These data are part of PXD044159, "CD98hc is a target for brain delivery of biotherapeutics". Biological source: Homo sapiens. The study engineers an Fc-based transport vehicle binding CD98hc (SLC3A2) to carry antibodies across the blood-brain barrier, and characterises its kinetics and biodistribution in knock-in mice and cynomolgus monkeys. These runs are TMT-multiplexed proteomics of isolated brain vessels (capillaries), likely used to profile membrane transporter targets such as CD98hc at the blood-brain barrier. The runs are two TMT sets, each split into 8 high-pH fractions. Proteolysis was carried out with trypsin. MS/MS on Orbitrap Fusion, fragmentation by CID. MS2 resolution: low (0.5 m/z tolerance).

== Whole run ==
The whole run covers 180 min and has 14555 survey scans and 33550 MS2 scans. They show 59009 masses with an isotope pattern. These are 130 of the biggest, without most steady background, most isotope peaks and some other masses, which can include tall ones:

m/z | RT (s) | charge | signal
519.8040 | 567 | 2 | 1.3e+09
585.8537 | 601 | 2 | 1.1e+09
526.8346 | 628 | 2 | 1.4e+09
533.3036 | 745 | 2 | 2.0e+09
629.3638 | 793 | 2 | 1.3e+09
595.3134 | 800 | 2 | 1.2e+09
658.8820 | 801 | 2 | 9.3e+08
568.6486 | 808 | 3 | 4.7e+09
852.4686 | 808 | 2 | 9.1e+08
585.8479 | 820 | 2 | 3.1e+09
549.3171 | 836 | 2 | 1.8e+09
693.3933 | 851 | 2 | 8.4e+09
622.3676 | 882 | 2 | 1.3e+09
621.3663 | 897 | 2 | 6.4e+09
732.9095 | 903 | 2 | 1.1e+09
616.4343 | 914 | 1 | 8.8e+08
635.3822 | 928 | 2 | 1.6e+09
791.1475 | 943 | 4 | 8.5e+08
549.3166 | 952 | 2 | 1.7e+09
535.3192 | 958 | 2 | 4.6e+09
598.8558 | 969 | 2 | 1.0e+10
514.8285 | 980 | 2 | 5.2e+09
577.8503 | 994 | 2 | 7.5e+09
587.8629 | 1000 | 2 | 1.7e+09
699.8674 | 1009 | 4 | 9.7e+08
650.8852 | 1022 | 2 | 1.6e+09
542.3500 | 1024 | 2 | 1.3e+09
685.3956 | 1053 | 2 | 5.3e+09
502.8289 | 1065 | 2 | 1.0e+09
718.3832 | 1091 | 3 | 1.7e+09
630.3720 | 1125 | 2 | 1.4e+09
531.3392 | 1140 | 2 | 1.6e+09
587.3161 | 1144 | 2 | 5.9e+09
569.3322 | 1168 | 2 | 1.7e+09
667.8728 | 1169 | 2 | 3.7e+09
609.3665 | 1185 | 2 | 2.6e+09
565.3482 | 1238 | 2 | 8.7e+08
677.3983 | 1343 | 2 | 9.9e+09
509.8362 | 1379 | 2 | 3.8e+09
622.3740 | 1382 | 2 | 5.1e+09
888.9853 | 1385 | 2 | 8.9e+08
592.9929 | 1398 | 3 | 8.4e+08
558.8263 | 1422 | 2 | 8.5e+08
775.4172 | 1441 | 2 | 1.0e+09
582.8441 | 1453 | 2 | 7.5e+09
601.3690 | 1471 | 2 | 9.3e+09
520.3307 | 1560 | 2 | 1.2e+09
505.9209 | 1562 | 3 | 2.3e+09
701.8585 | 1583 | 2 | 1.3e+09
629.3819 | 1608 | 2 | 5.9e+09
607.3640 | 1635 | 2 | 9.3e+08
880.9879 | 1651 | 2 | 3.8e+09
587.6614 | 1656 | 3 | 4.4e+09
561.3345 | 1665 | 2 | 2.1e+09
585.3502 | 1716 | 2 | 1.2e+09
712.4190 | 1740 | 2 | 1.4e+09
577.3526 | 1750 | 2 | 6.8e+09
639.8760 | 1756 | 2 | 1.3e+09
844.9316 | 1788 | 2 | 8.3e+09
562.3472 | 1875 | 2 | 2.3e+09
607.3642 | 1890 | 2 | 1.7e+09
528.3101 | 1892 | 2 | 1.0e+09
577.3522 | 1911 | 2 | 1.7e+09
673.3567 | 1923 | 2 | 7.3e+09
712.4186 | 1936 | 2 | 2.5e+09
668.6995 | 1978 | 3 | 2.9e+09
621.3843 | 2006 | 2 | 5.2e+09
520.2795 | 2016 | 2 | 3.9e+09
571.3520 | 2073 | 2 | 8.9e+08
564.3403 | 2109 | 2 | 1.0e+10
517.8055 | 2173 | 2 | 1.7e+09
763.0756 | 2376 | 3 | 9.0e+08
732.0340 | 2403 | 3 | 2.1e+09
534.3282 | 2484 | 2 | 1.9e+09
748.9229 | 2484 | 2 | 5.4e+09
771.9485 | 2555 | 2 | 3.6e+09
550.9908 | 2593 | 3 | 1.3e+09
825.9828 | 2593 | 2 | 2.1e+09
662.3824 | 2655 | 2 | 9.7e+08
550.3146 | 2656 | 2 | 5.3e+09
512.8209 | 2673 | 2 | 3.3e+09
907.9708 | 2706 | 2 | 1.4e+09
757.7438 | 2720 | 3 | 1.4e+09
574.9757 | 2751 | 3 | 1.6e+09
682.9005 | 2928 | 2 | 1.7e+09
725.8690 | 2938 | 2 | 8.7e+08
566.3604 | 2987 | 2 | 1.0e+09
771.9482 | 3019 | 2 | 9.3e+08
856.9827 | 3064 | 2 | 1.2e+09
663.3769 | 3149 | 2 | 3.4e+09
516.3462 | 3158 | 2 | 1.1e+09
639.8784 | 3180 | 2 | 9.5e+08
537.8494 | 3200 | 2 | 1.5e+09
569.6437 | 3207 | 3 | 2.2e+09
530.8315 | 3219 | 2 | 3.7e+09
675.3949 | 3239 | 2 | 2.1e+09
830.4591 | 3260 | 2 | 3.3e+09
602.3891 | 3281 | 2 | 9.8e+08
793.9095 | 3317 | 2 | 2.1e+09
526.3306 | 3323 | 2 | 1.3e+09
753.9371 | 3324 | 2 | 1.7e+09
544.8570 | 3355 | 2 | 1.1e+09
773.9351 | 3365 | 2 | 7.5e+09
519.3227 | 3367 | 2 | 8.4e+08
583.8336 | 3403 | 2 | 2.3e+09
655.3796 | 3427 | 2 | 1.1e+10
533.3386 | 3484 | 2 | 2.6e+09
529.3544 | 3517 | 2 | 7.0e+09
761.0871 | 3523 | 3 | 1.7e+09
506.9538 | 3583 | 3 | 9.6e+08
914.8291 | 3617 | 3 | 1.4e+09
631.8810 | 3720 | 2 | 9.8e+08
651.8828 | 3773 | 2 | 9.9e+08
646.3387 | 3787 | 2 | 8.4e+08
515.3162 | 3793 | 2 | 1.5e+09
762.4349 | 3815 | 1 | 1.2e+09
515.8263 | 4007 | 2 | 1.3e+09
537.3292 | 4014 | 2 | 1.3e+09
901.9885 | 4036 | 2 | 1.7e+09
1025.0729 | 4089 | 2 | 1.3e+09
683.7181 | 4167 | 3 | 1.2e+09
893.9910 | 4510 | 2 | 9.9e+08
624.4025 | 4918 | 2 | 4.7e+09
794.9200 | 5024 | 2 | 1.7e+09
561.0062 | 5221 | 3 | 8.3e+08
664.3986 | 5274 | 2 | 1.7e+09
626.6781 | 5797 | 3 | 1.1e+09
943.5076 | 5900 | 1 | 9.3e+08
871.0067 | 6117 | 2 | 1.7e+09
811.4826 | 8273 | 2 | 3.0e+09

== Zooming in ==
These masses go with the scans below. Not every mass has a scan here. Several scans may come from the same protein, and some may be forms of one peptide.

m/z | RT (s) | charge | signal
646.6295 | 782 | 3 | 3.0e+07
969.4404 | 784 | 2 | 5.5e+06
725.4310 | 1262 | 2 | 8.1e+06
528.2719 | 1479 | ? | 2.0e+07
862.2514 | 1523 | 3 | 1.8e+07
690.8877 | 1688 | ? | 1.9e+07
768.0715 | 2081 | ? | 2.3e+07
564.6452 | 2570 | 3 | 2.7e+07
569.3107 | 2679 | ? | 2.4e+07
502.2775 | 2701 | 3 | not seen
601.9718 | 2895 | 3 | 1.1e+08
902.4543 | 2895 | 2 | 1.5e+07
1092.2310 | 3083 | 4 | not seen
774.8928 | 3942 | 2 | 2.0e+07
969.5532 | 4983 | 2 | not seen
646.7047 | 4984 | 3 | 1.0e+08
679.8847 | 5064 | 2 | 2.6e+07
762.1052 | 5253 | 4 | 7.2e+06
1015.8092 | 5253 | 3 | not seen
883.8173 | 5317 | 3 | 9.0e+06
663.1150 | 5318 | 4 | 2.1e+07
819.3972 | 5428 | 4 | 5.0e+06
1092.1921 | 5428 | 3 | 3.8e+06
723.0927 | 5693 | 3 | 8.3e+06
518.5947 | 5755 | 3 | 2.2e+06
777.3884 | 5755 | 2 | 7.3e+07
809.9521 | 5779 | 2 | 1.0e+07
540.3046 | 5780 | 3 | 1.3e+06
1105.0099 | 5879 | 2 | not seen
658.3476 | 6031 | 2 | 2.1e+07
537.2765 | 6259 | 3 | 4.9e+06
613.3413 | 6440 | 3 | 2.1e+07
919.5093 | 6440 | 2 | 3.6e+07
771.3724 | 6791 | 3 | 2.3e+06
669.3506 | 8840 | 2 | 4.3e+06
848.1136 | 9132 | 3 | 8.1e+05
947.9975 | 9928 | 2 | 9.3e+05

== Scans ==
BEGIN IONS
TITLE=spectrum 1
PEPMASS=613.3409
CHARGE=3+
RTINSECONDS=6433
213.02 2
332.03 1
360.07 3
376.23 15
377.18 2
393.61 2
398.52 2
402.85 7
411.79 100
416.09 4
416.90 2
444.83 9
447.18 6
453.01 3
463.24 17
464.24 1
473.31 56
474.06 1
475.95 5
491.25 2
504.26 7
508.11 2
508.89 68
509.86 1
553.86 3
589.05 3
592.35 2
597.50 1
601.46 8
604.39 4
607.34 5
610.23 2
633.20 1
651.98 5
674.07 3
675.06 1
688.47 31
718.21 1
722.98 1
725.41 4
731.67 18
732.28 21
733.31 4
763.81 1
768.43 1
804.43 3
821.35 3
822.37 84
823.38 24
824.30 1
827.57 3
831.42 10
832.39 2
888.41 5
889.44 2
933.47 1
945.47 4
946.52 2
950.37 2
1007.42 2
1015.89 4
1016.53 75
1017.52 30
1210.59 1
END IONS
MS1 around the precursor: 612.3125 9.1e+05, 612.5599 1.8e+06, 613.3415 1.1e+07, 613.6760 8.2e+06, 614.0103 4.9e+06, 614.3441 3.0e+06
Peak identities: y1 +K(tmt) at 376.23, y2 +S at 463.24, y3 +F at 610.23, y4 +D at 725.41, y5 +P at 822.37, y5(2+) at 411.79, y6(2+) +A at 447.18, y7(2+) +G at 475.95, y8 +G at 1007.42, y8(2+) at 504.26, y9(2+) +V at 553.86, b5 at 831.42, b6 +G at 888.41, b6(2+) at 444.83, b7 +G at 945.47, b7(2+) at 473.31, b8 +A at 1016.53, b8(2+) at 508.89, b11(2+) +PDF at 688.47, y5-18 at 804.43, b12(2+) or y12-18(2+) at 731.67, y1+i at 377.18, y2+i at 464.24, y5+i at 823.38, b5+i at 832.39, b6+i at 889.44, b7+i at 946.52, b8+i at 1017.52
Assignment: (tmt)-EPLYVGGAPDFSK(tmt) (confidence 99%)
From: Agrin (AGRN, O00468)

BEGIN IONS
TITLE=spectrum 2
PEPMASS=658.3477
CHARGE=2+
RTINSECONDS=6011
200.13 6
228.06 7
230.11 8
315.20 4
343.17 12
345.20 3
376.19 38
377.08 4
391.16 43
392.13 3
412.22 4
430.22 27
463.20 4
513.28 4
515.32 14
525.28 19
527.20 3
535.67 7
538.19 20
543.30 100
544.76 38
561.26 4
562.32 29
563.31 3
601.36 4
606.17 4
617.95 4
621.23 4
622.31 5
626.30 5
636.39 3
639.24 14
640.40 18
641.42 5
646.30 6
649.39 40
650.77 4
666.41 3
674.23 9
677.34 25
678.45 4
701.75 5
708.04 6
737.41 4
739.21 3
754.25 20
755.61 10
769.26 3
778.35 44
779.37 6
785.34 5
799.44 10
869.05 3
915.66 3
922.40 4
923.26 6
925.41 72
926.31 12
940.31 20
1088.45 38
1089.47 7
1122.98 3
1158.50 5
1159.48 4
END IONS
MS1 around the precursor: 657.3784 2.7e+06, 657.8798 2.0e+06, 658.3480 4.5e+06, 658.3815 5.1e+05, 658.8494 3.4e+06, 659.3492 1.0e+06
Peak identities: y1 +K(tmt) at 376.19, y2 +W at 562.32, y3 +D at 677.34, y4 +T at 778.35, y5 +F at 925.41, y5(2+) at 463.20, y6 +Y at 1088.45, y6(2+) at 544.76, y7(2+) +L at 601.36, b2 +NL at 228.06, b3 +Y at 391.16, b4 +F at 538.19, b5 +T at 639.24, b6 +D at 754.25, b7 +W at 940.31, b5-18 at 621.23, b5-17 at 622.31, b7-18 at 922.40, b7-17 at 923.26, a2 at 200.13, precursor-18(2+) at 649.39, y1+i at 377.08, b3+i at 392.13, y2+i at 563.31, y3+i at 678.45, y4+i at 779.37, y5+i at 926.31, y6+i at 1089.47
Assignment: NLYFTDWK(tmt) (confidence 99%)
From: Nidogen-1 (NID1, P14543)

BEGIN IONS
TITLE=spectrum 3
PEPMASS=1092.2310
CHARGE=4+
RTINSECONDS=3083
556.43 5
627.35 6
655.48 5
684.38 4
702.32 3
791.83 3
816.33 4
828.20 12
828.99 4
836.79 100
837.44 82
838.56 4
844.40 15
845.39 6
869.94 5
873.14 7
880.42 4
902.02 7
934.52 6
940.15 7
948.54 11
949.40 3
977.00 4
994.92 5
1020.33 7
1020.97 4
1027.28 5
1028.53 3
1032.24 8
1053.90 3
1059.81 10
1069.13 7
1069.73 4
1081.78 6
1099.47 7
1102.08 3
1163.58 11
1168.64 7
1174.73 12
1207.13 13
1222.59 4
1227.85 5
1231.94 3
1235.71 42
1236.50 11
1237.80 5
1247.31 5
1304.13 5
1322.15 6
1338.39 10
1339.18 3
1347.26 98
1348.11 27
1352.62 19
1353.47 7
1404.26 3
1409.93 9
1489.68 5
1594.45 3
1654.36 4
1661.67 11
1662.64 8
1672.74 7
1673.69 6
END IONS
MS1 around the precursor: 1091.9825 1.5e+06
Peak identities: y7 at 655.48, y16 at 1672.74, y16(2+) at 836.79, y22(2+) at 1163.58, y23(2+) +S at 1207.13, y24(2+) +G at 1235.71, y25(2+) +H at 1304.13, y26(2+) +P at 1352.62, y27(2+) +N at 1409.93, y28(2+) +C(cam) at 1489.68, y33(3+) at 1174.73, b4 at 556.43, b5 +A at 627.35, b6 +G at 684.38, b7 +C(cam) at 844.40, b9 +PS at 1028.53, b10 +A at 1099.47, b14 at 1661.67, b16(2+) +PH at 948.54, b17(2+) +G at 977.00, b19(2+) +SY at 1102.08, b24(2+) at 1347.26, b30(2+) at 1654.36, b24-18(2+) or b24-17(2+) at 1338.39, b7+i at 845.39, b14+i at 1662.64, y16+i at 1673.69
Assignment: (tmt)-GVGLAGC(cam)PSAC(cam)QC(cam)NPHGSYGGTC(cam)DPATGQC(cam)SC(cam)RPGVGGLR selected as M+1 (confidence 75%) or (tmt)-GVGLAGC(cam)PSAC(cam)QC(cam)N(deam)PHGSYGGTC(cam)DPATGQC(cam)SC(cam)RPGVGGLR (confidence 10%) or (tmt)-GVGLAGC(cam)PSAC(cam)Q(deam)C(cam)NPHGSYGGTC(cam)DPATGQC(cam)SC(cam)RPGVGGLR (confidence 5%)
From: Agrin (AGRN, O00468)

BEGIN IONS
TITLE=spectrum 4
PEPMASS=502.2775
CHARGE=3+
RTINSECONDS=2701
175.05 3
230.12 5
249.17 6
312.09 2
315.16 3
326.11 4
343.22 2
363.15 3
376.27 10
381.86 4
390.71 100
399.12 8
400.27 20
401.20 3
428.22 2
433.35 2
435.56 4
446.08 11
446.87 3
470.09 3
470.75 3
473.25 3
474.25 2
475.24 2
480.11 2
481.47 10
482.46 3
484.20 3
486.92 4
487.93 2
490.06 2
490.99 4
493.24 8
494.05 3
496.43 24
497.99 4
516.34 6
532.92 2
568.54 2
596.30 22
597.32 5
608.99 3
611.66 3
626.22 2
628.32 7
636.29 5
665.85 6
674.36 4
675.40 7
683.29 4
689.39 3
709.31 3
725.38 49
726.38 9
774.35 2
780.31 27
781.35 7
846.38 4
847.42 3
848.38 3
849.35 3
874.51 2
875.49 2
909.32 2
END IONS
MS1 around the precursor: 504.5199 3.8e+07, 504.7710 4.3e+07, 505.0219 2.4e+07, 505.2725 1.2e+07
Peak identities: y1 +R at 175.05, y2 +H at 312.09, y4 +QW at 626.22, y5 +G at 683.29, y6 +P at 780.31, y6(2+) at 390.71, y7 +E at 909.32, b2 +(tmt)-AV at 400.27, b4 +PV at 596.30, b5 +E at 725.38, y3-18 at 480.11, y7-18(2+) at 446.08, b2+i at 401.20, b5+i at 726.38, y6+i at 781.35
Assignment: (tmt)-AVPVEPGQWHR (confidence 99%)
From: Agrin (AGRN, O00468)

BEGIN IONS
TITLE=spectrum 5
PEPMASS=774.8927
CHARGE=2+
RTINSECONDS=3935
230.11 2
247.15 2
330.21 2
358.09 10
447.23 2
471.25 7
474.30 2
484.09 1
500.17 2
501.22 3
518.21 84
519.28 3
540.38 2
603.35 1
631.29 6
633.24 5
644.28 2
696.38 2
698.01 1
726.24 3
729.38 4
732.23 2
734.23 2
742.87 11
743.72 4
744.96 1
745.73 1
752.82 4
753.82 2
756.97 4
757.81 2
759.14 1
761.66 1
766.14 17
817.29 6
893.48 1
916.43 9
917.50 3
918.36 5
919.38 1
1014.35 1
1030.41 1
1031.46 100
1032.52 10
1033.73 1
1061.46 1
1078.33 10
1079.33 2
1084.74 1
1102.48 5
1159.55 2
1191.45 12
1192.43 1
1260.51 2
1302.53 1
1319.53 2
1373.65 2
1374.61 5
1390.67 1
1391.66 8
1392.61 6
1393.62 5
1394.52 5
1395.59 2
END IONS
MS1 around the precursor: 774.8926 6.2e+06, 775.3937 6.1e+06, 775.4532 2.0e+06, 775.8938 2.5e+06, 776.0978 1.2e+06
Peak identities: y4 at 447.23, y5 +A at 518.21, y6 +D at 633.24, y8 +WV at 918.36, y9 +C(cam) at 1078.33, y10 +L at 1191.45, b1 +(tmt)-Q at 358.09, b2 +L at 471.25, b3 +C(cam) at 631.29, b4 +W at 817.29, b5 +V at 916.43, b6 +D at 1031.46, b7 +A at 1102.48, b8 +G at 1159.55, b9 +T at 1260.51, b10 +N at 1374.61, y5-17 at 501.22, a1 at 330.21, precursor-18(2+) at 766.14, y5+i at 519.28, b5+i at 917.50, y8+i at 919.38, b6+i at 1032.52, y9+i at 1079.33, y10+i at 1192.43
Assignment: (tmt)-QLC(cam)WVDAGTNR (confidence 99%)
From: Nidogen-1 (NID1, P14543)

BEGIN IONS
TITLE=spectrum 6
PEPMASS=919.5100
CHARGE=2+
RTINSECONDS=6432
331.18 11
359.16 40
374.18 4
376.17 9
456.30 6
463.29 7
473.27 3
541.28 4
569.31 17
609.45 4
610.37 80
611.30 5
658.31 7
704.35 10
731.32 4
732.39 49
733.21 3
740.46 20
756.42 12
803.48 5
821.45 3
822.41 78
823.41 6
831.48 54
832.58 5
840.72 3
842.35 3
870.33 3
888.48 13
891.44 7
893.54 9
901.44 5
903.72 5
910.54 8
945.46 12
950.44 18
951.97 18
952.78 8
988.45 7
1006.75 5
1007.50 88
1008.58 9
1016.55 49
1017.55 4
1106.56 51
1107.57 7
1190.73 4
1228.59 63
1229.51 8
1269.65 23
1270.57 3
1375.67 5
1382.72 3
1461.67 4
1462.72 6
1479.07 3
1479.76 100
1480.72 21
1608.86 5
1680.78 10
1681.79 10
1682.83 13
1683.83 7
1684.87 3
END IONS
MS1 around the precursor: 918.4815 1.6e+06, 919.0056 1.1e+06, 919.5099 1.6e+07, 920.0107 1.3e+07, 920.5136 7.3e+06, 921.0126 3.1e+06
Same neutral mass as scan 1, at another charge and at about the same time. Recurring here: scan 1's b6, b7, b8, y1, y2, y3, y5 and y8.
Peak identities: y1 +K(tmt) at 376.17, y2 +S at 463.29, y3 +F at 610.37, y5 +PD at 822.41, y6 +A at 893.54, y7 +G at 950.44, y8 +G at 1007.50, y9 +V at 1106.56, y10 +Y at 1269.65, y11 +L at 1382.72, y12 +P at 1479.76, y12(2+) at 740.46, b1 +(tmt)-E at 359.16, b2 +P at 456.30, b3 +L at 569.31, b4 +Y at 732.39, b5 +V at 831.48, b6 +G at 888.48, b7 +G at 945.46, b8 +A at 1016.55, b10 +PD at 1228.59, b11 +F at 1375.67, y12-18 at 1461.67, y12-18(2+) at 731.32, b6-18 at 870.33, a1 at 331.18, a3 at 541.28, a4 at 704.35, a5 at 803.48, a8 at 988.45, precursor-18(2+) at 910.54, y3+i at 611.30, b4+i at 733.21, y5+i at 823.41, b5+i at 832.58, y8+i at 1008.58, b8+i at 1017.55, y9+i at 1107.57, b10+i at 1229.51, y10+i at 1270.57, y12+i at 1480.72
Assignment: (tmt)-EPLYVGGAPDFSK(tmt) (confidence 99%)
From: Agrin (AGRN, O00468)

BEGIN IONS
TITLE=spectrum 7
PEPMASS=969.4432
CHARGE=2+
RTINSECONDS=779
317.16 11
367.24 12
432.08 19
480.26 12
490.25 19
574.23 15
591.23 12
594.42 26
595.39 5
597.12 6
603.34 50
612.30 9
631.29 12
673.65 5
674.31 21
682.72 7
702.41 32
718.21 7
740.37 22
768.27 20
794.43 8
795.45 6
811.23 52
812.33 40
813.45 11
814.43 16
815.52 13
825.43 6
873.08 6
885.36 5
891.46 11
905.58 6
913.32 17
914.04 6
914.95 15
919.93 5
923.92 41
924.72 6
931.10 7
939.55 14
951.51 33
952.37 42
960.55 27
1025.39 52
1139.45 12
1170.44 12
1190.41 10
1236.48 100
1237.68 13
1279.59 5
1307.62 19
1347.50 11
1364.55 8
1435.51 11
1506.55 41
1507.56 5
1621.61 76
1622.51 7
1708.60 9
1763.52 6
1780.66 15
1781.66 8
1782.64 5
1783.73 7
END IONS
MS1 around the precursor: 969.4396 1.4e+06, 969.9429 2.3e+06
Peak identities: y3 +PC(cam)R at 432.08, y6 +GAA at 631.29, y7 +H at 768.27, y9 +PC(cam) at 1025.39, y10 +N at 1139.45, y11 +P at 1236.48, y14 +PC(cam)Q at 1621.61, y14(2+) at 811.23, b1 +(tmt)-S at 317.16, b4 +PC(cam)Q at 702.41, b6 +PN at 913.32, b8 +PC(cam) at 1170.44, b9 +H at 1307.62, b11 +GA at 1435.51, b11(2+) at 718.21, b12 +A at 1506.55, a4 at 674.31, a6 at 885.36, a9 at 1279.59, y5 or b3 at 574.23, b10-17 or y12-17 at 1347.50, precursor-18(2+) at 960.55, y11+i at 1237.68, y14+i at 1622.51
Assignment: (tmt)-SPC(cam)QPNPC(cam)HGAAPC(cam)R (confidence 99%)
From: Agrin (AGRN, O00468)

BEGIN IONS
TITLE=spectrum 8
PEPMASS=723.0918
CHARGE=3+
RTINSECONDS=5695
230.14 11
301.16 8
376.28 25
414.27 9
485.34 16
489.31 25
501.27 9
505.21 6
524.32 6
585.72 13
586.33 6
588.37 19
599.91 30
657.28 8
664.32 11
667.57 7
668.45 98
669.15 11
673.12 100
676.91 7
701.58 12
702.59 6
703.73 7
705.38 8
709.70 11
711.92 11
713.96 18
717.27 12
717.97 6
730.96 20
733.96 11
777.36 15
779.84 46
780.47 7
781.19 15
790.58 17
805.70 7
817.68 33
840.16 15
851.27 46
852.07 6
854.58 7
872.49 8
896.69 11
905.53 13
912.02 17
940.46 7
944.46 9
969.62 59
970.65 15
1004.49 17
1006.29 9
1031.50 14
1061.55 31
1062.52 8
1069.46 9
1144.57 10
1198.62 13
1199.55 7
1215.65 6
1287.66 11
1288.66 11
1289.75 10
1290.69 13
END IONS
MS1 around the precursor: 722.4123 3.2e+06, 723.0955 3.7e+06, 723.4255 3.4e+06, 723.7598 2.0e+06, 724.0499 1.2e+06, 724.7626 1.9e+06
Peak identities: y1 +K(tmt) at 376.28, y2 +I at 489.31, y3 +V at 588.37, y4 +L at 701.58, y6 +GN at 872.49, y7 +P at 969.62, y7(2+) at 485.34, y11(2+) at 705.38, y13(2+) +VT at 805.70, b4 at 657.28, b7 +TFV at 1004.49, b8 +G at 1061.55, b9 +H at 1198.62, b9(2+) at 599.91, b11(2+) +PG at 676.91, b12(2+) +N at 733.96, b13(2+) +L at 790.58, b14(2+) +V at 840.16, y6-18 at 854.58, b15(2+) or y15-18(2+) at 896.69, b6 or y15(2+) at 905.53, precursor-18(3+) at 717.27, y4+i at 702.59, y7+i at 970.65, b8+i at 1062.52, b9+i at 1199.55
Assignment: (tmt)-QAEVTFVGHPGNLVIK(tmt) (confidence 99%)
From: Nidogen-1 (NID1, P14543)

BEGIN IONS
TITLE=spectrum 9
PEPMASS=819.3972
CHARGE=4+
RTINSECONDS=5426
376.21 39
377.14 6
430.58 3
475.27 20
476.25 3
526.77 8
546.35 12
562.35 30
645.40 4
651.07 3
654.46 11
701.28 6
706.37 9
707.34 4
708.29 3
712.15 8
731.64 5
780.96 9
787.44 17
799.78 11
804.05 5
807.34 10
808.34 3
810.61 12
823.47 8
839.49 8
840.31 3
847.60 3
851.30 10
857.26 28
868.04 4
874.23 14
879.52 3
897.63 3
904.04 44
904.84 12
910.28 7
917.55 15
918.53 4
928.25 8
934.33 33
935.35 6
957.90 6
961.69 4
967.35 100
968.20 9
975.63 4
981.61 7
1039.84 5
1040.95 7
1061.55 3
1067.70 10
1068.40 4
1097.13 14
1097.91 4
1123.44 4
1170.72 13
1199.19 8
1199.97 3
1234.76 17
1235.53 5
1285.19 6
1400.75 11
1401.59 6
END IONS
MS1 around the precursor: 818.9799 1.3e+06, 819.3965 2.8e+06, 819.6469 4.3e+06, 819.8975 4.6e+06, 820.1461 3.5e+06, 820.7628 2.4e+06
Peak identities: y1 +K(tmt) at 376.21, y2 +V at 475.27, y3 +A at 546.35, y4 +C(cam) at 706.37, y5 +T at 807.34, y13(2+) at 799.78, b7(2+) at 526.77, b8 +A at 1123.44, b8(2+) at 562.35, b10(2+) +PS at 654.46, b13(2+) +PC(cam)L at 839.49, b14(2+) +G at 868.04, b15(2+) +V at 917.55, b16(2+) +Q at 981.61, b17(2+) +C(cam) at 1061.55, b18(2+) +A at 1097.13, b19(2+) +F at 1170.72, b20(2+) +G at 1199.19, b21(2+) +A at 1234.76, b22(2+) +T at 1285.19, b24(2+) +C(cam)A at 1400.75, y18-18(2+) at 1067.70, y1+i at 377.14, y2+i at 476.25, y4+i at 707.34, y5+i at 808.34
Assignment: (tmt)-HQGPC(cam)DQAPSPC(cam)LGVQC(cam)AFGATC(cam)AVK(tmt) (confidence 99%)
From: Agrin (AGRN, O00468)

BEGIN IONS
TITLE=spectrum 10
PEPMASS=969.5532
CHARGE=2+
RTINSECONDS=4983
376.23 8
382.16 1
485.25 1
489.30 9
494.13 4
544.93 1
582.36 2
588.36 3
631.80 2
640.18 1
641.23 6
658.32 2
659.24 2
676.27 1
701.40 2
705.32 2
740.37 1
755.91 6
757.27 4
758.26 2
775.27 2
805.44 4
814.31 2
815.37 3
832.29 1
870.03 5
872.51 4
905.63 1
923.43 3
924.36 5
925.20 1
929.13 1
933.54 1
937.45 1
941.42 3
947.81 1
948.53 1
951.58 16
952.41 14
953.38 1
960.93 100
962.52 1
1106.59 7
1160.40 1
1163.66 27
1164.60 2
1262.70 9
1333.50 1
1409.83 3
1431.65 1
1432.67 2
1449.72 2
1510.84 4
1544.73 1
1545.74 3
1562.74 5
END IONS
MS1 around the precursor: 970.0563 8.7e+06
Against scan 8, this peptide measures about 229.16 Da lighter. The peaks in common include that scan's y1, y2, y3, y4, y6 and y13(2+).
Peak identities: y1 +K(tmt) at 376.23, y2 +I at 489.30, y3 +V at 588.36, y4 +L at 701.40, y6 +GN at 872.51, y8 +HP at 1106.59, y9 +G at 1163.66, y10 +V at 1262.70, y11 +F at 1409.83, y12 +T at 1510.84, y12(2+) at 755.91, y13(2+) +V at 805.44, y14(2+) +E at 870.03, b6 at 676.27, b14 at 1449.72, b15 +I at 1562.74, y7-18 at 951.58, b6-18 at 658.32, b7-18 at 757.27, b8-18 at 814.31, b14-18 at 1431.65, b14-17 at 1432.67, b15-18 at 1544.73, b15-17 at 1545.74, a9 at 941.42, precursor-18(2+) at 960.93, y9+i at 1164.60
Assignment: QAEVTFVGHPGNLVIK(tmt) (confidence 99%)
From: Nidogen-1 (NID1, P14543)

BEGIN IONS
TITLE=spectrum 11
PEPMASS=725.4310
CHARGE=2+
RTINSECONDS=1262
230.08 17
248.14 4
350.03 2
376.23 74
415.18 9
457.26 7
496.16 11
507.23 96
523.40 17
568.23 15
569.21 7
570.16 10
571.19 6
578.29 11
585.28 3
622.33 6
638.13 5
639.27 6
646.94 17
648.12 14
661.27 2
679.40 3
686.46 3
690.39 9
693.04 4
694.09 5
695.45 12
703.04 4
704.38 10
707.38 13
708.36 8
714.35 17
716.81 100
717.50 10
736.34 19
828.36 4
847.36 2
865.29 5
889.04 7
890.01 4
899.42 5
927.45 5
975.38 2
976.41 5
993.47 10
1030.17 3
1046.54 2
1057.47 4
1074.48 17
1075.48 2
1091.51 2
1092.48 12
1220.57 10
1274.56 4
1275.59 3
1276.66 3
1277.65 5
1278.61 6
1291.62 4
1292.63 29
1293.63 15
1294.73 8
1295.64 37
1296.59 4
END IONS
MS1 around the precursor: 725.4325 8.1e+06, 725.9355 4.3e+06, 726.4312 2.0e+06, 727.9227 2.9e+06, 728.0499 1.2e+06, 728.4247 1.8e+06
Peak identities: y1 +K(tmt) at 376.23, y2 +F at 523.40, y3 +V at 622.33, y4 +N at 736.34, y6 +QE at 993.47, b2 +(tmt)-AR at 457.26, b3 +Q at 585.28, b4 +E at 714.35, b5 +N at 828.36, b6 +V at 927.45, b7 +F at 1074.48, y5-18 at 847.36, y6-18 at 975.38, y6-17 at 976.41, b3-17 at 568.23, b7-17 at 1057.47, a6 at 899.42, a7 at 1046.54, b3-17+i at 569.21, b7+i at 1075.48
Assignment: (tmt)-ARQENVFK(tmt) (confidence 99%)
From: Agrin (AGRN, O00468)

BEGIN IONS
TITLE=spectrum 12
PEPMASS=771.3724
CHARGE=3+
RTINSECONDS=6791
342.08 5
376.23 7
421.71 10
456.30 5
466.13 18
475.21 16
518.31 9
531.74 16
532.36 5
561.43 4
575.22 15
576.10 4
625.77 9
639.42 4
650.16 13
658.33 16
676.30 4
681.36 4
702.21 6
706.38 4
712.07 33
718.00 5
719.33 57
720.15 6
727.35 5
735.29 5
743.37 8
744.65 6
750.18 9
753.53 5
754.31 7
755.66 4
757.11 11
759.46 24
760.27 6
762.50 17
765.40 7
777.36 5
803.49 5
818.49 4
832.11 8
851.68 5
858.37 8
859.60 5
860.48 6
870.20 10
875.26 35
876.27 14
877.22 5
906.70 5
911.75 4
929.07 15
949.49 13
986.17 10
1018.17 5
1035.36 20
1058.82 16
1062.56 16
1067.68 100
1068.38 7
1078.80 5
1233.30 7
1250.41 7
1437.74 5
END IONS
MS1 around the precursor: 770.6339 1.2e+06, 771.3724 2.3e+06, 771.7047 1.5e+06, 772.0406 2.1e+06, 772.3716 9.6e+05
Peak identities: y2 +YC(cam) at 342.08, y5 +GHN at 650.16, y7 +PQ at 875.26, y8 +C(cam) at 1035.36, y8(2+) at 518.31, y10 +SQ at 1250.41, y10(2+) at 625.77, b4 at 676.30, b5 +T at 777.36, b7 +TA at 949.49, b7(2+) at 475.21, b8 +L at 1062.56, b8(2+) at 531.74, b10(2+) +SQ at 639.42, b11 +C(cam) at 1437.74, b11(2+) at 719.33, b13(2+) +PQ at 832.11, b15(2+) +GH at 929.07, b16(2+) +N at 986.17, b17(2+) +Y at 1067.68, b4-18 at 658.33, b9(2+) or y4-18 at 575.22, b17-18(2+) or b17-17(2+) at 1058.82, y7+i at 876.27
Assignment: (tmt)-LYGITTALSQC(cam)PQGHNYC(cam) (confidence 99%)
From: Nidogen-1 (NID1, P14543)

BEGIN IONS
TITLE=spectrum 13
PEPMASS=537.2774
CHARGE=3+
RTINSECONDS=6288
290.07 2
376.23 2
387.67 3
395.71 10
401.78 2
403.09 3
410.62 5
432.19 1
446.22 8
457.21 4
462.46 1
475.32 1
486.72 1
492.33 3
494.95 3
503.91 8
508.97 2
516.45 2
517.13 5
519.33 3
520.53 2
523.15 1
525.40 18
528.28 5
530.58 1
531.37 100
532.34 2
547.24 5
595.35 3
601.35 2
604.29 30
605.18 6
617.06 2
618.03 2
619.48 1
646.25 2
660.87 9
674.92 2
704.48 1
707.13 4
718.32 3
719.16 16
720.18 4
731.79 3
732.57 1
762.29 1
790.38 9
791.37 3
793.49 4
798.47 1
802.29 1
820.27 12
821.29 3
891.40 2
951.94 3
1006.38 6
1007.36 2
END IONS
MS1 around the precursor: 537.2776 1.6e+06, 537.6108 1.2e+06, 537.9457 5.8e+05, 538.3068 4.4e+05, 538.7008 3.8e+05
Peak identities: y2 +DR at 290.07, y3 +L at 403.09, y4 +N at 517.13, y6 +DS at 719.16, y7 +T at 820.27, y7(2+) at 410.62, b2 +(tmt)-NI at 457.21, b4 +FW at 790.38, b4(2+) at 395.71, b5 +T at 891.40, b5(2+) at 446.22, b7(2+) +DS at 547.24, b9(2+) +NL at 660.87, b10(2+) +D at 718.32, b8-18(2+) at 595.35, b3 or y5 at 604.29, precursor-18(3+) at 531.37, y6+i at 720.18, b4+i at 791.37, y7+i at 821.29
Assignment: (tmt)-NIFWTDSNLDR (confidence 99%)
From: Nidogen-1 (NID1, P14543)

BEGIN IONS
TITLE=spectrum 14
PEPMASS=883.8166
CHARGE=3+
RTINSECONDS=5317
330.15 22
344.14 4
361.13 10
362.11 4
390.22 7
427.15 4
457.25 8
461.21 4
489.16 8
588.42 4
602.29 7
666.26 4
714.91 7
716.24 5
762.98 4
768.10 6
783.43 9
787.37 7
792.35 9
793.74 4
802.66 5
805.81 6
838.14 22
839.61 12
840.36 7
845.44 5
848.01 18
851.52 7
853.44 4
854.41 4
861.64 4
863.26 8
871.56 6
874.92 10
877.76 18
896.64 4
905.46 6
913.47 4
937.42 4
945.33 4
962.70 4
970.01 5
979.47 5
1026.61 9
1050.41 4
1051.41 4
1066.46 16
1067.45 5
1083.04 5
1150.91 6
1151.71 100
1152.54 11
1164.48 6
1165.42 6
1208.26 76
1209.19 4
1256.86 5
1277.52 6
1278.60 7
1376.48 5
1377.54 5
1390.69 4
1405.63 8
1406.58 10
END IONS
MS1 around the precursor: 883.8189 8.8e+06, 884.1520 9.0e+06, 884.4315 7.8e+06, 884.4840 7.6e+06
Peak identities: y9 at 1066.46, y11(2+) +TK(tmt) at 762.98, y13(2+) +AV at 848.01, y15(2+) +ED at 970.01, y17(2+) +LL at 1083.04, y18(2+) +H at 1151.71, y19(2+) +L at 1208.26, y20(2+) +P at 1256.86, y20(3+) at 838.14, b12(2+) at 792.35, y10-17 at 1406.58, b3-18 at 330.15, b8-18 at 937.42, b12-18(2+) at 783.43, y16(2+) or b9 at 1026.61, precursor-18(3+) at 877.76, y9+i at 1067.45
Assignment: HPLHLLEDAVTK(tmt)PELRPC(cam)PTP (confidence 99%)
From: Agrin (AGRN, O00468)

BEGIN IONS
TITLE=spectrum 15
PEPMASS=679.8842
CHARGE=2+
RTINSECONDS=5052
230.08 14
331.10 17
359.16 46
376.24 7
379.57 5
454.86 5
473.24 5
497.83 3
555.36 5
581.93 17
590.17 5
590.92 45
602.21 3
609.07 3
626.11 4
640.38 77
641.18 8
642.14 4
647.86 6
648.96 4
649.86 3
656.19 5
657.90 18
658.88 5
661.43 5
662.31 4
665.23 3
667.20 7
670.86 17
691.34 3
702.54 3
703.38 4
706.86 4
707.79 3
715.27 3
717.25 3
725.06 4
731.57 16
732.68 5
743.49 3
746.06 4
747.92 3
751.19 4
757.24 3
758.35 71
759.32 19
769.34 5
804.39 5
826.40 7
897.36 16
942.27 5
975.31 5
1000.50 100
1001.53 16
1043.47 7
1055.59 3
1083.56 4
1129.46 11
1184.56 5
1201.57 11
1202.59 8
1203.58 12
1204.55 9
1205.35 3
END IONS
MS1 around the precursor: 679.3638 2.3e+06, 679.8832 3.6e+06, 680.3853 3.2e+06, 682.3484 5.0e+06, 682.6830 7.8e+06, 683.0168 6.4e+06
Peak identities: y5 at 590.17, y6 +L at 703.38, y7 +T at 804.39, y9 +PV at 1000.50, b1 +(tmt)-E at 359.16, b3 +PV at 555.36, b4 +T at 656.19, b5 +L at 769.34, b6 +G at 826.40, b7 +A at 897.36, b8 +W at 1083.56, b9 +T at 1184.56, a1 at 331.10, a8 at 1055.59, precursor-18(2+) at 670.86, y9+i at 1001.53
Assignment: (tmt)-EPVTLGAWTR (confidence 99%)
From: Agrin (AGRN, O00468)

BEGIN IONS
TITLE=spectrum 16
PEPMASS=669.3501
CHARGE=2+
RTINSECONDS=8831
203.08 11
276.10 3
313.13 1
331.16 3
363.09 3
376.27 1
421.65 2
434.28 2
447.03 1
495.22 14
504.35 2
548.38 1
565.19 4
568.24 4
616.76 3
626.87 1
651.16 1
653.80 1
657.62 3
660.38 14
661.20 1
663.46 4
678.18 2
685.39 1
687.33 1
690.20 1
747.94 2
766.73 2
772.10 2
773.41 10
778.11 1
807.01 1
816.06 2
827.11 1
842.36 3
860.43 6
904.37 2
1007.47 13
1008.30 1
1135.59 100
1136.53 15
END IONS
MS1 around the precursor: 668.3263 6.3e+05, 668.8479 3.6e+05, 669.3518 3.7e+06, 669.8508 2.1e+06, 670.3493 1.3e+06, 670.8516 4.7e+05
Peak identities: y2 +PS at 203.08, y3 +Q at 331.16, y5 +SF at 565.19, y8 +PEI at 904.37, b2 +(tmt)-GF at 434.28, b5 +PEI at 773.41, b6 +S at 860.43, b7 +F at 1007.47, b8 +Q at 1135.59, b6-18 at 842.36, b7+i at 1008.30, b8+i at 1136.53
Assignment: (tmt)-GFPEISFQPS (confidence 99%)
From: Nidogen-1 (NID1, P14543)

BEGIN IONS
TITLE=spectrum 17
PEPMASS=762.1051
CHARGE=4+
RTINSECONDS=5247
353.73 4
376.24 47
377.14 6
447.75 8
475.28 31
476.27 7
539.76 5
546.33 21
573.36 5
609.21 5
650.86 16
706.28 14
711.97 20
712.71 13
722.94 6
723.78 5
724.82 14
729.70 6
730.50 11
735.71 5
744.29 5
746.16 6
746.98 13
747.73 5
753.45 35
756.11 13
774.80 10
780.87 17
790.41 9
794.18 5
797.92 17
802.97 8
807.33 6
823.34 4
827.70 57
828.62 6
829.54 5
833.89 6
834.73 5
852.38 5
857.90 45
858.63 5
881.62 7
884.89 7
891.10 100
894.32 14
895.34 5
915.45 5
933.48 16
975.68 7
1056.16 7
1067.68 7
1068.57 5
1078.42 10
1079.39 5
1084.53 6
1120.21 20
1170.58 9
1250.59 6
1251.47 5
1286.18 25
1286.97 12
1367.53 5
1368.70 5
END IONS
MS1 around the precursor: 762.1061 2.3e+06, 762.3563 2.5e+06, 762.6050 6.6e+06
Against scan 9, the neutral mass is about 229.17 Da lighter. The peaks in common include scan 9's y1, y2, y3, y4 and y5. Moved by the same mass, divided by the ion's charge: that scan's b8 to 894.32, b8(2+) to 447.75, b10(2+) to 539.76, b13(2+) to 724.82, b14(2+) to 753.45.
Peak identities: y1 +K(tmt) at 376.24, y2 +V at 475.28, y3 +A at 546.33, y4 +C(cam) at 706.28, y4(2+) at 353.73, y5 +T at 807.33, b7 at 823.34, b8 +A at 894.32, b8(2+) at 447.75, b10 +PS at 1078.42, b10(2+) at 539.76, b13(2+) +PC(cam)L at 724.82, b14(2+) +G at 753.45, b15(2+) +V at 802.97, b20(2+) at 1084.53, b21(2+) +A at 1120.21, b22(2+) +T at 1170.58, b23(2+) +C(cam) at 1250.59, b24(2+) +A at 1286.18, b14-18(2+) at 744.29, b16-18(2+) at 857.90, y5-17 or y13-18(2+) at 790.41, y1+i at 377.14, y2+i at 476.27, b8+i at 895.34, b10+i at 1079.39
Assignment: HQGPC(cam)DQAPSPC(cam)LGVQC(cam)AFGATC(cam)AVK(tmt) (confidence 99%)
From: Agrin (AGRN, O00468)

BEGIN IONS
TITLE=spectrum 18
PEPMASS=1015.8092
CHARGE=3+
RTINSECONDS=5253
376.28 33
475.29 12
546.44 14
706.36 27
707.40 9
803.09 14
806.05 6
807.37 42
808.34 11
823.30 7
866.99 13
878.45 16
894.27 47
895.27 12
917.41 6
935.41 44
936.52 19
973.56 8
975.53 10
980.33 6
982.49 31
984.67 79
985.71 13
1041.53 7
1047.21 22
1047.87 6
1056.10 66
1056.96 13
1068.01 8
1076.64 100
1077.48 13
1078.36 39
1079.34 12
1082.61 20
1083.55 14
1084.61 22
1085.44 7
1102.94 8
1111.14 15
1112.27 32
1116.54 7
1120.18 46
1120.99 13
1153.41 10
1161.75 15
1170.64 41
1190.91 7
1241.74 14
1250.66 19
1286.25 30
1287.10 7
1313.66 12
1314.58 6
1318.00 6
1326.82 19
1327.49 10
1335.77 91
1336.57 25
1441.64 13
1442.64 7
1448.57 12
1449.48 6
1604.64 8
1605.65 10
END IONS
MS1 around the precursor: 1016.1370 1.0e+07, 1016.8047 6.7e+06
The same neutral mass as scan 17, in a different charge state and at about the same time. Recurring here: that scan's b22(2+), b23(2+), b24(2+), y1, y2, y3, y4 and y5.
Peak identities: y1 +K(tmt) at 376.28, y2 +V at 475.29, y3 +A at 546.44, y4 +C(cam) at 706.36, y5 +T at 807.37, y6 +A at 878.45, y7 +G at 935.41, y8 +F at 1082.61, y11 +QC(cam)A at 1441.64, y16(2+) at 984.67, y18(2+) +PS at 1076.64, y19(2+) +A at 1112.27, b7 at 823.30, b8 +A at 894.27, b10 +PS at 1078.36, b13 +PC(cam)L at 1448.57, b15 +GV at 1604.64, b15(2+) at 803.09, b16(2+) +Q at 866.99, b18(2+) +C(cam)A at 982.49, b19(2+) +F at 1056.10, b20(2+) +G at 1084.61, b21(2+) +A at 1120.18, b22(2+) +T at 1170.64, b23(2+) +C(cam) at 1250.66, b24(2+) +A at 1286.25, b25(2+) +V at 1335.77, y7-18 at 917.41, y16-18(2+) at 975.53, y19-18(2+) at 1102.94, b18-18(2+) at 973.56, b21-18(2+) at 1111.14, y18-17(2+) or y18-18(2+) at 1068.01, y10 or y22(2+) at 1313.66, y4+i at 707.40, y5+i at 808.34, b8+i at 895.27, y7+i at 936.52, b10+i at 1079.34, y8+i at 1083.55, y11+i at 1442.64, b13+i at 1449.48
Assignment: HQGPC(cam)DQAPSPC(cam)LGVQC(cam)AFGATC(cam)AVK(tmt) (confidence 99%)
From: Agrin (AGRN, O00468)

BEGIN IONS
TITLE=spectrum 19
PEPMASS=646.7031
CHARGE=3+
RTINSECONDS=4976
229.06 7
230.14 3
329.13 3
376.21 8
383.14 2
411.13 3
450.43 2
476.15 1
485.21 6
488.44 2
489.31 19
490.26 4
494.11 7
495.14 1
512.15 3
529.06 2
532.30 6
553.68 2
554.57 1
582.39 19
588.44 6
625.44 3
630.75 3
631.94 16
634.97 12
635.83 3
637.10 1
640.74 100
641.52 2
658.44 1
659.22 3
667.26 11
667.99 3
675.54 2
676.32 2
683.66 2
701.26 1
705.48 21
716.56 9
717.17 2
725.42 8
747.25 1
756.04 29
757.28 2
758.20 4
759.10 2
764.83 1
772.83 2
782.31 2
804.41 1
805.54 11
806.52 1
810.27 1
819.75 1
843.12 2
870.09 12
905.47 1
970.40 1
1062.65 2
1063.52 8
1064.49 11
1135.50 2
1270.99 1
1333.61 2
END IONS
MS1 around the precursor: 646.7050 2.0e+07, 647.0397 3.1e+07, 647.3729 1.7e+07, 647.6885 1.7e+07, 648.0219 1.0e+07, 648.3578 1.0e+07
Same neutral mass as scan 10, at another charge and at about the same time. Shared peaks include that scan's y1, y2, y3, y12(2+), y13(2+) and y14(2+).
Peak identities: y1 +K(tmt) at 376.21, y2 +I at 489.31, y3 +V at 588.44, y9(2+) at 582.39, y10(2+) +V at 631.94, y11(2+) +F at 705.48, y12(2+) +T at 756.04, y13(2+) +V at 805.54, y14(2+) +E at 870.09, b3 +QAE at 329.13, b14(2+) at 725.42, b4-17 at 411.13, b5-17 at 512.15, b6-17 at 659.22, b7-17 at 758.20, b13-17 at 1333.61, b14-18(2+) at 716.56, b15-18(2+) at 772.83, b13-17(2+) or b13-18(2+) at 667.26, precursor-18(3+) at 640.74, y2+i at 490.26, b7-17+i at 759.10
Assignment: QAEVTFVGHPGNLVIK(tmt) (confidence 99%)
From: Nidogen-1 (NID1, P14543)

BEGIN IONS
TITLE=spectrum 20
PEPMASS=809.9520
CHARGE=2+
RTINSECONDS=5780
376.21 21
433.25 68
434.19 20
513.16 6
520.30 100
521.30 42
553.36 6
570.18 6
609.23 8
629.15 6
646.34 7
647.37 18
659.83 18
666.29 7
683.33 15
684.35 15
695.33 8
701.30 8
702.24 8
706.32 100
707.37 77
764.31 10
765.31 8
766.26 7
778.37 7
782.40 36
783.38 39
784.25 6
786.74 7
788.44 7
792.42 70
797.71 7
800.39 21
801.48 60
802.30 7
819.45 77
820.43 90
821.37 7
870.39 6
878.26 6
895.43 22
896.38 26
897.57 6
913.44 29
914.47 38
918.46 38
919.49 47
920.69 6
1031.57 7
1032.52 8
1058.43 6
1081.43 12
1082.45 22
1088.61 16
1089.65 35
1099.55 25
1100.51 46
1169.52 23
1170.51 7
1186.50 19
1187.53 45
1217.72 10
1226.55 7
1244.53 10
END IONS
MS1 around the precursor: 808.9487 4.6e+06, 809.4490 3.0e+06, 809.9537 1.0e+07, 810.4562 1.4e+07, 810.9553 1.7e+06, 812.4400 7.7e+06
Peak identities: y1 +K(tmt) at 376.21, y2 +G at 433.25, y3 +S at 520.30, y4 +W at 706.32, y5 +L at 819.45, y6 +V at 918.46, y7 +L at 1031.57, y8 +G at 1088.61, y10(2+) +TQ at 659.83, b7 at 701.30, b8 +V at 800.39, b9 +L at 913.44, b10 +W at 1099.55, b11 +S at 1186.50, b5-18 at 513.16, b6-18 at 570.18, b7-18 at 683.33, b7-17 at 684.35, b8-18 at 782.40, b8-17 at 783.38, b9-18 at 895.43, b9-17 at 896.38, b10-18 at 1081.43, b10-17 at 1082.45, b11-17 at 1169.52, b12-17 at 1226.55, y2+i at 434.19, y3+i at 521.30, b8-17+i at 784.25, b9-17+i at 897.57, b11-17+i at 1170.51
Assignment: TEATQGLVLWSGK(tmt) (confidence 99%)
From: Agrin (AGRN, O00468)

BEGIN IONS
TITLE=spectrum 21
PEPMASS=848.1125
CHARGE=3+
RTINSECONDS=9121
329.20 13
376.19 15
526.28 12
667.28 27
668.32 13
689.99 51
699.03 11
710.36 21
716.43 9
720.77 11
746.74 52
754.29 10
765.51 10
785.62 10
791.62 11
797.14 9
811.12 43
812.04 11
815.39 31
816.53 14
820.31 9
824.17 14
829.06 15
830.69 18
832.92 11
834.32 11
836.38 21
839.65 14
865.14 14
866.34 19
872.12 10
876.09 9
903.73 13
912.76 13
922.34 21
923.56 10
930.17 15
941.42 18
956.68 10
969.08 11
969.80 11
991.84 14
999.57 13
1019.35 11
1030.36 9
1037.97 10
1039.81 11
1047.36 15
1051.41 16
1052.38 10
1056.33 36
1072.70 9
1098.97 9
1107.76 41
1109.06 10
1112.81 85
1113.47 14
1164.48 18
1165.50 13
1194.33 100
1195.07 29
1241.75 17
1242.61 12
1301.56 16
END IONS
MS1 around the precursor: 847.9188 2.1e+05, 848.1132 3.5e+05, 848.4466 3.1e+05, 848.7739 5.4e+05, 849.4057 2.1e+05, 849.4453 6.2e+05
Peak identities: y7 at 922.34, y8 +E at 1051.41, y9 +I at 1164.48, y10 +H at 1301.56, y19(2+) at 1107.76, b1 +(tmt)-V at 329.20, b4 +PQI at 667.28, b10 at 1241.75, b11(2+) +H at 689.99, b12(2+) +I at 746.74, b13(2+) +E at 811.12, b15(2+) +PY at 941.42, b17(2+) +TE at 1056.33, b18(2+) +L at 1112.81, b19(2+) +Y at 1194.33, a3 or y8(2+) at 526.28, b4+i at 668.32, y8+i at 1052.38, y9+i at 1165.50, b10+i at 1242.61
Assignment: (tmt)-VPQIPFGSSVHIEPYTELYH (confidence 99%)
From: Nidogen-1 (NID1, P14543)

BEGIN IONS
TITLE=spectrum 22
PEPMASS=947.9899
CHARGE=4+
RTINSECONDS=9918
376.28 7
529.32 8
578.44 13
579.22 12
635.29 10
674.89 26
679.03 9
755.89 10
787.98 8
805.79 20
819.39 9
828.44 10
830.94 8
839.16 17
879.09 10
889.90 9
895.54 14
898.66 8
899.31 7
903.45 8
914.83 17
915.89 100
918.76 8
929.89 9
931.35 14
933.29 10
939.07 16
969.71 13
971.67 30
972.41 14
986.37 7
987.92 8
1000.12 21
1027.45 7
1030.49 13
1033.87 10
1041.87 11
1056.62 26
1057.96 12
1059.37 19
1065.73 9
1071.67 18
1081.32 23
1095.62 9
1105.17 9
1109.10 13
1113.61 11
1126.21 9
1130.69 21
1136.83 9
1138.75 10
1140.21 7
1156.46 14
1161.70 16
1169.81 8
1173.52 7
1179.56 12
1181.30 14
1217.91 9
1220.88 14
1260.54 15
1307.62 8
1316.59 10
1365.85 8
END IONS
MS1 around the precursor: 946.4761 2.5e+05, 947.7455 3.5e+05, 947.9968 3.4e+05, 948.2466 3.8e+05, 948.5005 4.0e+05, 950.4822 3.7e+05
Peak identities: y1 +K(tmt) at 376.28, y9(2+) at 674.89, y12(2+) +NVD at 839.16, y13(2+) +L at 895.54, y16(2+) +EEI at 1081.32, y17(2+) +V at 1130.69, y18(2+) +T at 1181.30, y18(3+) at 787.98, y21(2+) +LTG at 1316.59, b7(2+) at 529.32, b8 +V at 1156.46, b14(2+) at 879.09, b16(2+) +EI at 1000.12, b17(2+) +L at 1056.62, b18(2+) +N at 1113.61, b20(2+) +VD at 1220.88, y14(3+) or b9(2+) at 635.29
Assignment: (tmt)-REEEANVVLTGTVEEILNVDPVQHTYSC(cam)K(tmt) selected as M+1 (confidence 50%) or (tmt)-REEEANVVLTGTVEEILNVDPVQ(deam)HTYSC(cam)K(tmt) (confidence 15%) or (tmt)-REEEANVVLTGTVEEILN(deam)VDPVQHTYSC(cam)K(tmt) (confidence 15%) or other (confidence 20%)
From: Agrin (AGRN, O00468), if the peptide is right

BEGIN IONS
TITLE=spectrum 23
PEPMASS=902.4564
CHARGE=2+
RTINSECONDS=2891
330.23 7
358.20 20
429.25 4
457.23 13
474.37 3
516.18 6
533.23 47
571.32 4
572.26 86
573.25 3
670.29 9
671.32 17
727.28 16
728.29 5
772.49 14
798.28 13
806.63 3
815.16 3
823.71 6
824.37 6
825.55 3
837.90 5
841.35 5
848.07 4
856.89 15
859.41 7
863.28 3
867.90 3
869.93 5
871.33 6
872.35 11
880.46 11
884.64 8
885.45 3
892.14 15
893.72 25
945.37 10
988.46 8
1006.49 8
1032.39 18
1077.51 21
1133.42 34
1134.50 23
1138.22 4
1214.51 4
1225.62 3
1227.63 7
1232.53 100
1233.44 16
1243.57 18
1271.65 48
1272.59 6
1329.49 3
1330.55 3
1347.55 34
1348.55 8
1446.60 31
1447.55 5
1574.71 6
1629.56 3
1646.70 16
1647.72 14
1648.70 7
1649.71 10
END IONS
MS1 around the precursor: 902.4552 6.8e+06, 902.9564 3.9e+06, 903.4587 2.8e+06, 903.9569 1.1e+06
Peak identities: y4 at 533.23, y5 +H at 670.29, y6 +G at 727.28, y7 +A at 798.28, y8 +F at 945.37, y9 +S at 1032.39, y10 +T at 1133.42, y11 +V at 1232.53, y12 +D at 1347.55, y13 +V at 1446.60, b1 +(tmt)-Q at 358.20, b2 +V at 457.23, b3 +D at 572.26, b4 +V at 671.32, b5 +T at 772.49, b6 +S at 859.41, b7 +F at 1006.49, b8 +A at 1077.51, b10 +GH at 1271.65, y4-17 at 516.18, y11-18 at 1214.51, y12-18 at 1329.49, y12-17 at 1330.55, b6-18 at 841.35, b7-18 at 988.46, a1 at 330.23, a2 at 429.25, a10 at 1243.57, precursor-18(2+) at 893.72, b3+i at 573.25, y6+i at 728.29, y11+i at 1233.44, b10+i at 1272.59, y12+i at 1348.55, y13+i at 1447.55
Assignment: (tmt)-QVDVTSFAGHPC(cam)TR (confidence 99%)
From: Agrin (AGRN, O00468)

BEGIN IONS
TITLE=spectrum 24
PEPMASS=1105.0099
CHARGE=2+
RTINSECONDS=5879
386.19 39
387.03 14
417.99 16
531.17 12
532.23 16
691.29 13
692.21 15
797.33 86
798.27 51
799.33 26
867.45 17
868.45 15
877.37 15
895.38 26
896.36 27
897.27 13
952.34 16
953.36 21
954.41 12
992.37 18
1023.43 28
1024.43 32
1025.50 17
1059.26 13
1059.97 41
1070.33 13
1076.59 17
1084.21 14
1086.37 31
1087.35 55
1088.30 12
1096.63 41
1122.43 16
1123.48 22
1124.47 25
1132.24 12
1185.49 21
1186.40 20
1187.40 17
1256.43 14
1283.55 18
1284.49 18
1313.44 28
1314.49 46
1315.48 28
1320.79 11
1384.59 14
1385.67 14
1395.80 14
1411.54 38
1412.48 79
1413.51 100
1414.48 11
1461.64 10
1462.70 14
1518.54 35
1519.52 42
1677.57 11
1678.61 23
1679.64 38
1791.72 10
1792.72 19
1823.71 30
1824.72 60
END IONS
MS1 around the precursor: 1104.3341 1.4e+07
Peak identities: nothing assigned
Assignment: no reliable match

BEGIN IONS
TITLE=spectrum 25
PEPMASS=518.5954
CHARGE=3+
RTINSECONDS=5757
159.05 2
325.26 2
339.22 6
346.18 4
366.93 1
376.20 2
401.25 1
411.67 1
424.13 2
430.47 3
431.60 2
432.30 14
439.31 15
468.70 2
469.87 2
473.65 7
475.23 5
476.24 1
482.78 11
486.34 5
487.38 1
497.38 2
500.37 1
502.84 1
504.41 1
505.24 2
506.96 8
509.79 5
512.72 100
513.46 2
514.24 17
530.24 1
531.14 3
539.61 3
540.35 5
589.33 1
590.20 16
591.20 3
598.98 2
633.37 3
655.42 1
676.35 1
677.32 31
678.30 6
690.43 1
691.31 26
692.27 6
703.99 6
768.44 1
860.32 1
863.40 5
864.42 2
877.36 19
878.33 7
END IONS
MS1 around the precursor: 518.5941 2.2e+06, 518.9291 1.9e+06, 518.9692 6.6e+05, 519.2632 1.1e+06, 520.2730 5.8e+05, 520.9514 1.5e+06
Peak identities: y3 +WNR at 475.23, y4 +D at 590.20, y5 +T at 691.31, y5(2+) at 346.18, y6 +W at 877.36, y6(2+) at 439.31, b3 +(tmt)-GNL at 514.24, b4 +Y at 677.32, b5 +W at 863.40, b5(2+) at 432.30, b6(2+) +T at 482.78, b7(2+) +D at 540.35, b8(2+) +W at 633.37, a3 at 486.34, precursor-18(3+) at 512.72, y3+i at 476.24, y4+i at 591.20, b4+i at 678.30, y5+i at 692.27, b5+i at 864.42, y6+i at 878.33
Assignment: (tmt)-GNLYWTDWNR (confidence 99%)
From: Nidogen-1 (NID1, P14543) (or a close relative)

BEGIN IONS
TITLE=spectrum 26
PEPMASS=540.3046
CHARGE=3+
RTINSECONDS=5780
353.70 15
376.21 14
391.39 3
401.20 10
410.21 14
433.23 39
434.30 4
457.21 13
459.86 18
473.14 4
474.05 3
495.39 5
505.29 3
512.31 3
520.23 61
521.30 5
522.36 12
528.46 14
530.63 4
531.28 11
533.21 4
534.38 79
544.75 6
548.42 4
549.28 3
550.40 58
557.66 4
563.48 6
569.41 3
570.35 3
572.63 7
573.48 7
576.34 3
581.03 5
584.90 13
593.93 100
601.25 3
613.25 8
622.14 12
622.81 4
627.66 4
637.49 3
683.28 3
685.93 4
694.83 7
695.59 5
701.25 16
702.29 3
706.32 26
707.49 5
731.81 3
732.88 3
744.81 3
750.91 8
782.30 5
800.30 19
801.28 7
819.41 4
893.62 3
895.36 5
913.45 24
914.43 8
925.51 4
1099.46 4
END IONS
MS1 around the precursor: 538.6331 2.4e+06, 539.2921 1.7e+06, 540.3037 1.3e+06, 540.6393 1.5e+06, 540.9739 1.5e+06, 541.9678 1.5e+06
Same neutral mass as scan 20, in a different charge state and at about the same time. Shared peaks include that scan's b8, b9, b10, y1, y2, y3, y4 and y5.
Peak identities: y1 +K(tmt) at 376.21, y2 +G at 433.23, y3 +S at 520.23, y4 +W at 706.32, y4(2+) at 353.70, y5 +L at 819.41, y5(2+) at 410.21, y6(2+) +V at 459.86, y8(2+) +GL at 544.75, y11(2+) +ATQ at 694.83, b5 at 531.28, b7 +GL at 701.25, b8 +V at 800.30, b9 +L at 913.45, b9(2+) at 457.21, b10 +W at 1099.46, b10(2+) at 550.40, b11(2+) +S at 593.93, b12(2+) +G at 622.14, b7-18 at 683.28, b8-18 at 782.30, b11-18(2+) at 584.90, b8(2+) or y5-18(2+) at 401.20, precursor-18(3+) at 534.38, y2+i at 434.30, y3+i at 521.30, b7+i at 702.29, y4+i at 707.49, b8+i at 801.28, b9+i at 914.43
Assignment: TEATQGLVLWSGK(tmt) (confidence 99%)
From: Agrin (AGRN, O00468)

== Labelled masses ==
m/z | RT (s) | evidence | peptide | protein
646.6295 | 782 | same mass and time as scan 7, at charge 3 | (tmt)-SPC(cam)QPNPC(cam)HGAAPC(cam)R | AGRN
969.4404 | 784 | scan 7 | (tmt)-SPC(cam)QPNPC(cam)HGAAPC(cam)R | AGRN
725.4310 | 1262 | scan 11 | (tmt)-ARQENVFK(tmt) | AGRN
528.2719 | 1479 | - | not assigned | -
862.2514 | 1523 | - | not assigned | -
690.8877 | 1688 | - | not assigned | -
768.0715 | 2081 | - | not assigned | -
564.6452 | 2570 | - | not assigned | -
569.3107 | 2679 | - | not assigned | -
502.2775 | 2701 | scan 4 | (tmt)-AVPVEPGQWHR | AGRN
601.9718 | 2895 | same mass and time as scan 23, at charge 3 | (tmt)-QVDVTSFAGHPC(cam)TR | AGRN
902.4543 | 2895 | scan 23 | (tmt)-QVDVTSFAGHPC(cam)TR | AGRN
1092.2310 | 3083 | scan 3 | (tmt)-GVGLAGC(cam)PSAC(cam)QC(cam)NPHGSYGGTC(cam)DPATGQC(cam)SC(cam)RPGVGGLR selected as M+1 (modification uncertain) | AGRN
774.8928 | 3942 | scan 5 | (tmt)-QLC(cam)WVDAGTNR | NID1
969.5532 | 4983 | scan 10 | QAEVTFVGHPGNLVIK(tmt) | NID1
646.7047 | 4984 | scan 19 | QAEVTFVGHPGNLVIK(tmt) | NID1
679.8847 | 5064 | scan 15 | (tmt)-EPVTLGAWTR | AGRN
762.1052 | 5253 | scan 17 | HQGPC(cam)DQAPSPC(cam)LGVQC(cam)AFGATC(cam)AVK(tmt) | AGRN
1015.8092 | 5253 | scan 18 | HQGPC(cam)DQAPSPC(cam)LGVQC(cam)AFGATC(cam)AVK(tmt) | AGRN
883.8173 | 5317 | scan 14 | HPLHLLEDAVTK(tmt)PELRPC(cam)PTP | AGRN
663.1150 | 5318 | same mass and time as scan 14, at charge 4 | HPLHLLEDAVTK(tmt)PELRPC(cam)PTP | AGRN
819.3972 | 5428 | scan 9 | (tmt)-HQGPC(cam)DQAPSPC(cam)LGVQC(cam)AFGATC(cam)AVK(tmt) | AGRN
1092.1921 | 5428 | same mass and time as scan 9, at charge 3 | (tmt)-HQGPC(cam)DQAPSPC(cam)LGVQC(cam)AFGATC(cam)AVK(tmt) | AGRN
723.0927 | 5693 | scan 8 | (tmt)-QAEVTFVGHPGNLVIK(tmt) | NID1
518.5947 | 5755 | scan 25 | (tmt)-GNLYWTDWNR | NID1 (or a close relative)
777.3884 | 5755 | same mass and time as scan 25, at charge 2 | (tmt)-GNLYWTDWNR | NID1 (or a close relative)
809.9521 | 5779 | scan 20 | TEATQGLVLWSGK(tmt) | AGRN
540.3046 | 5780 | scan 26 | TEATQGLVLWSGK(tmt) | AGRN
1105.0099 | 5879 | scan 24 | not assigned | -
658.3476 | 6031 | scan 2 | NLYFTDWK(tmt) | NID1
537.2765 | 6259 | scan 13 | (tmt)-NIFWTDSNLDR | NID1
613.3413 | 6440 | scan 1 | (tmt)-EPLYVGGAPDFSK(tmt) | AGRN
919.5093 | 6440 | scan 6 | (tmt)-EPLYVGGAPDFSK(tmt) | AGRN
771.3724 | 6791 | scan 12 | (tmt)-LYGITTALSQC(cam)PQGHNYC(cam) | NID1
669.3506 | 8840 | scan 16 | (tmt)-GFPEISFQPS | NID1
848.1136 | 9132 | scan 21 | (tmt)-VPQIPFGSSVHIEPYTELYH | NID1
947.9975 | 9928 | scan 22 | (tmt)-REEEANVVLTGTVEEILNVDPVQHTYSC(cam)K(tmt) selected as M+1 (only a guess) | AGRN, if the peptide is right

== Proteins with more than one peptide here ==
- Scans 1, 3, 4, 6, 7, 9, 11, 14, 15, 17, 18, 20, 23 and 26: 10 peptides of Agrin (AGRN, O00468). These scans cover residues 304-311, 457-482, 783-822, 1446-1456, 1590-1604, 1717-1726, 1765-1777, 1811-1824, 1922-1934 and 2048-2068 of its 2068 residues. Scan 22 may belong here too.
- Scans 2, 5, 8, 10, 12, 13, 16, 19, 21 and 25: 8 peptides of Nidogen-1 (NID1, P14543). These scans cover residues 141-150, 519-534, 556-575, 1034-1044, 1076-1085, 1122-1132, 1162-1169 and 1195-1212 of its 1247 residues. 1 of the peptides could also come from a close relative.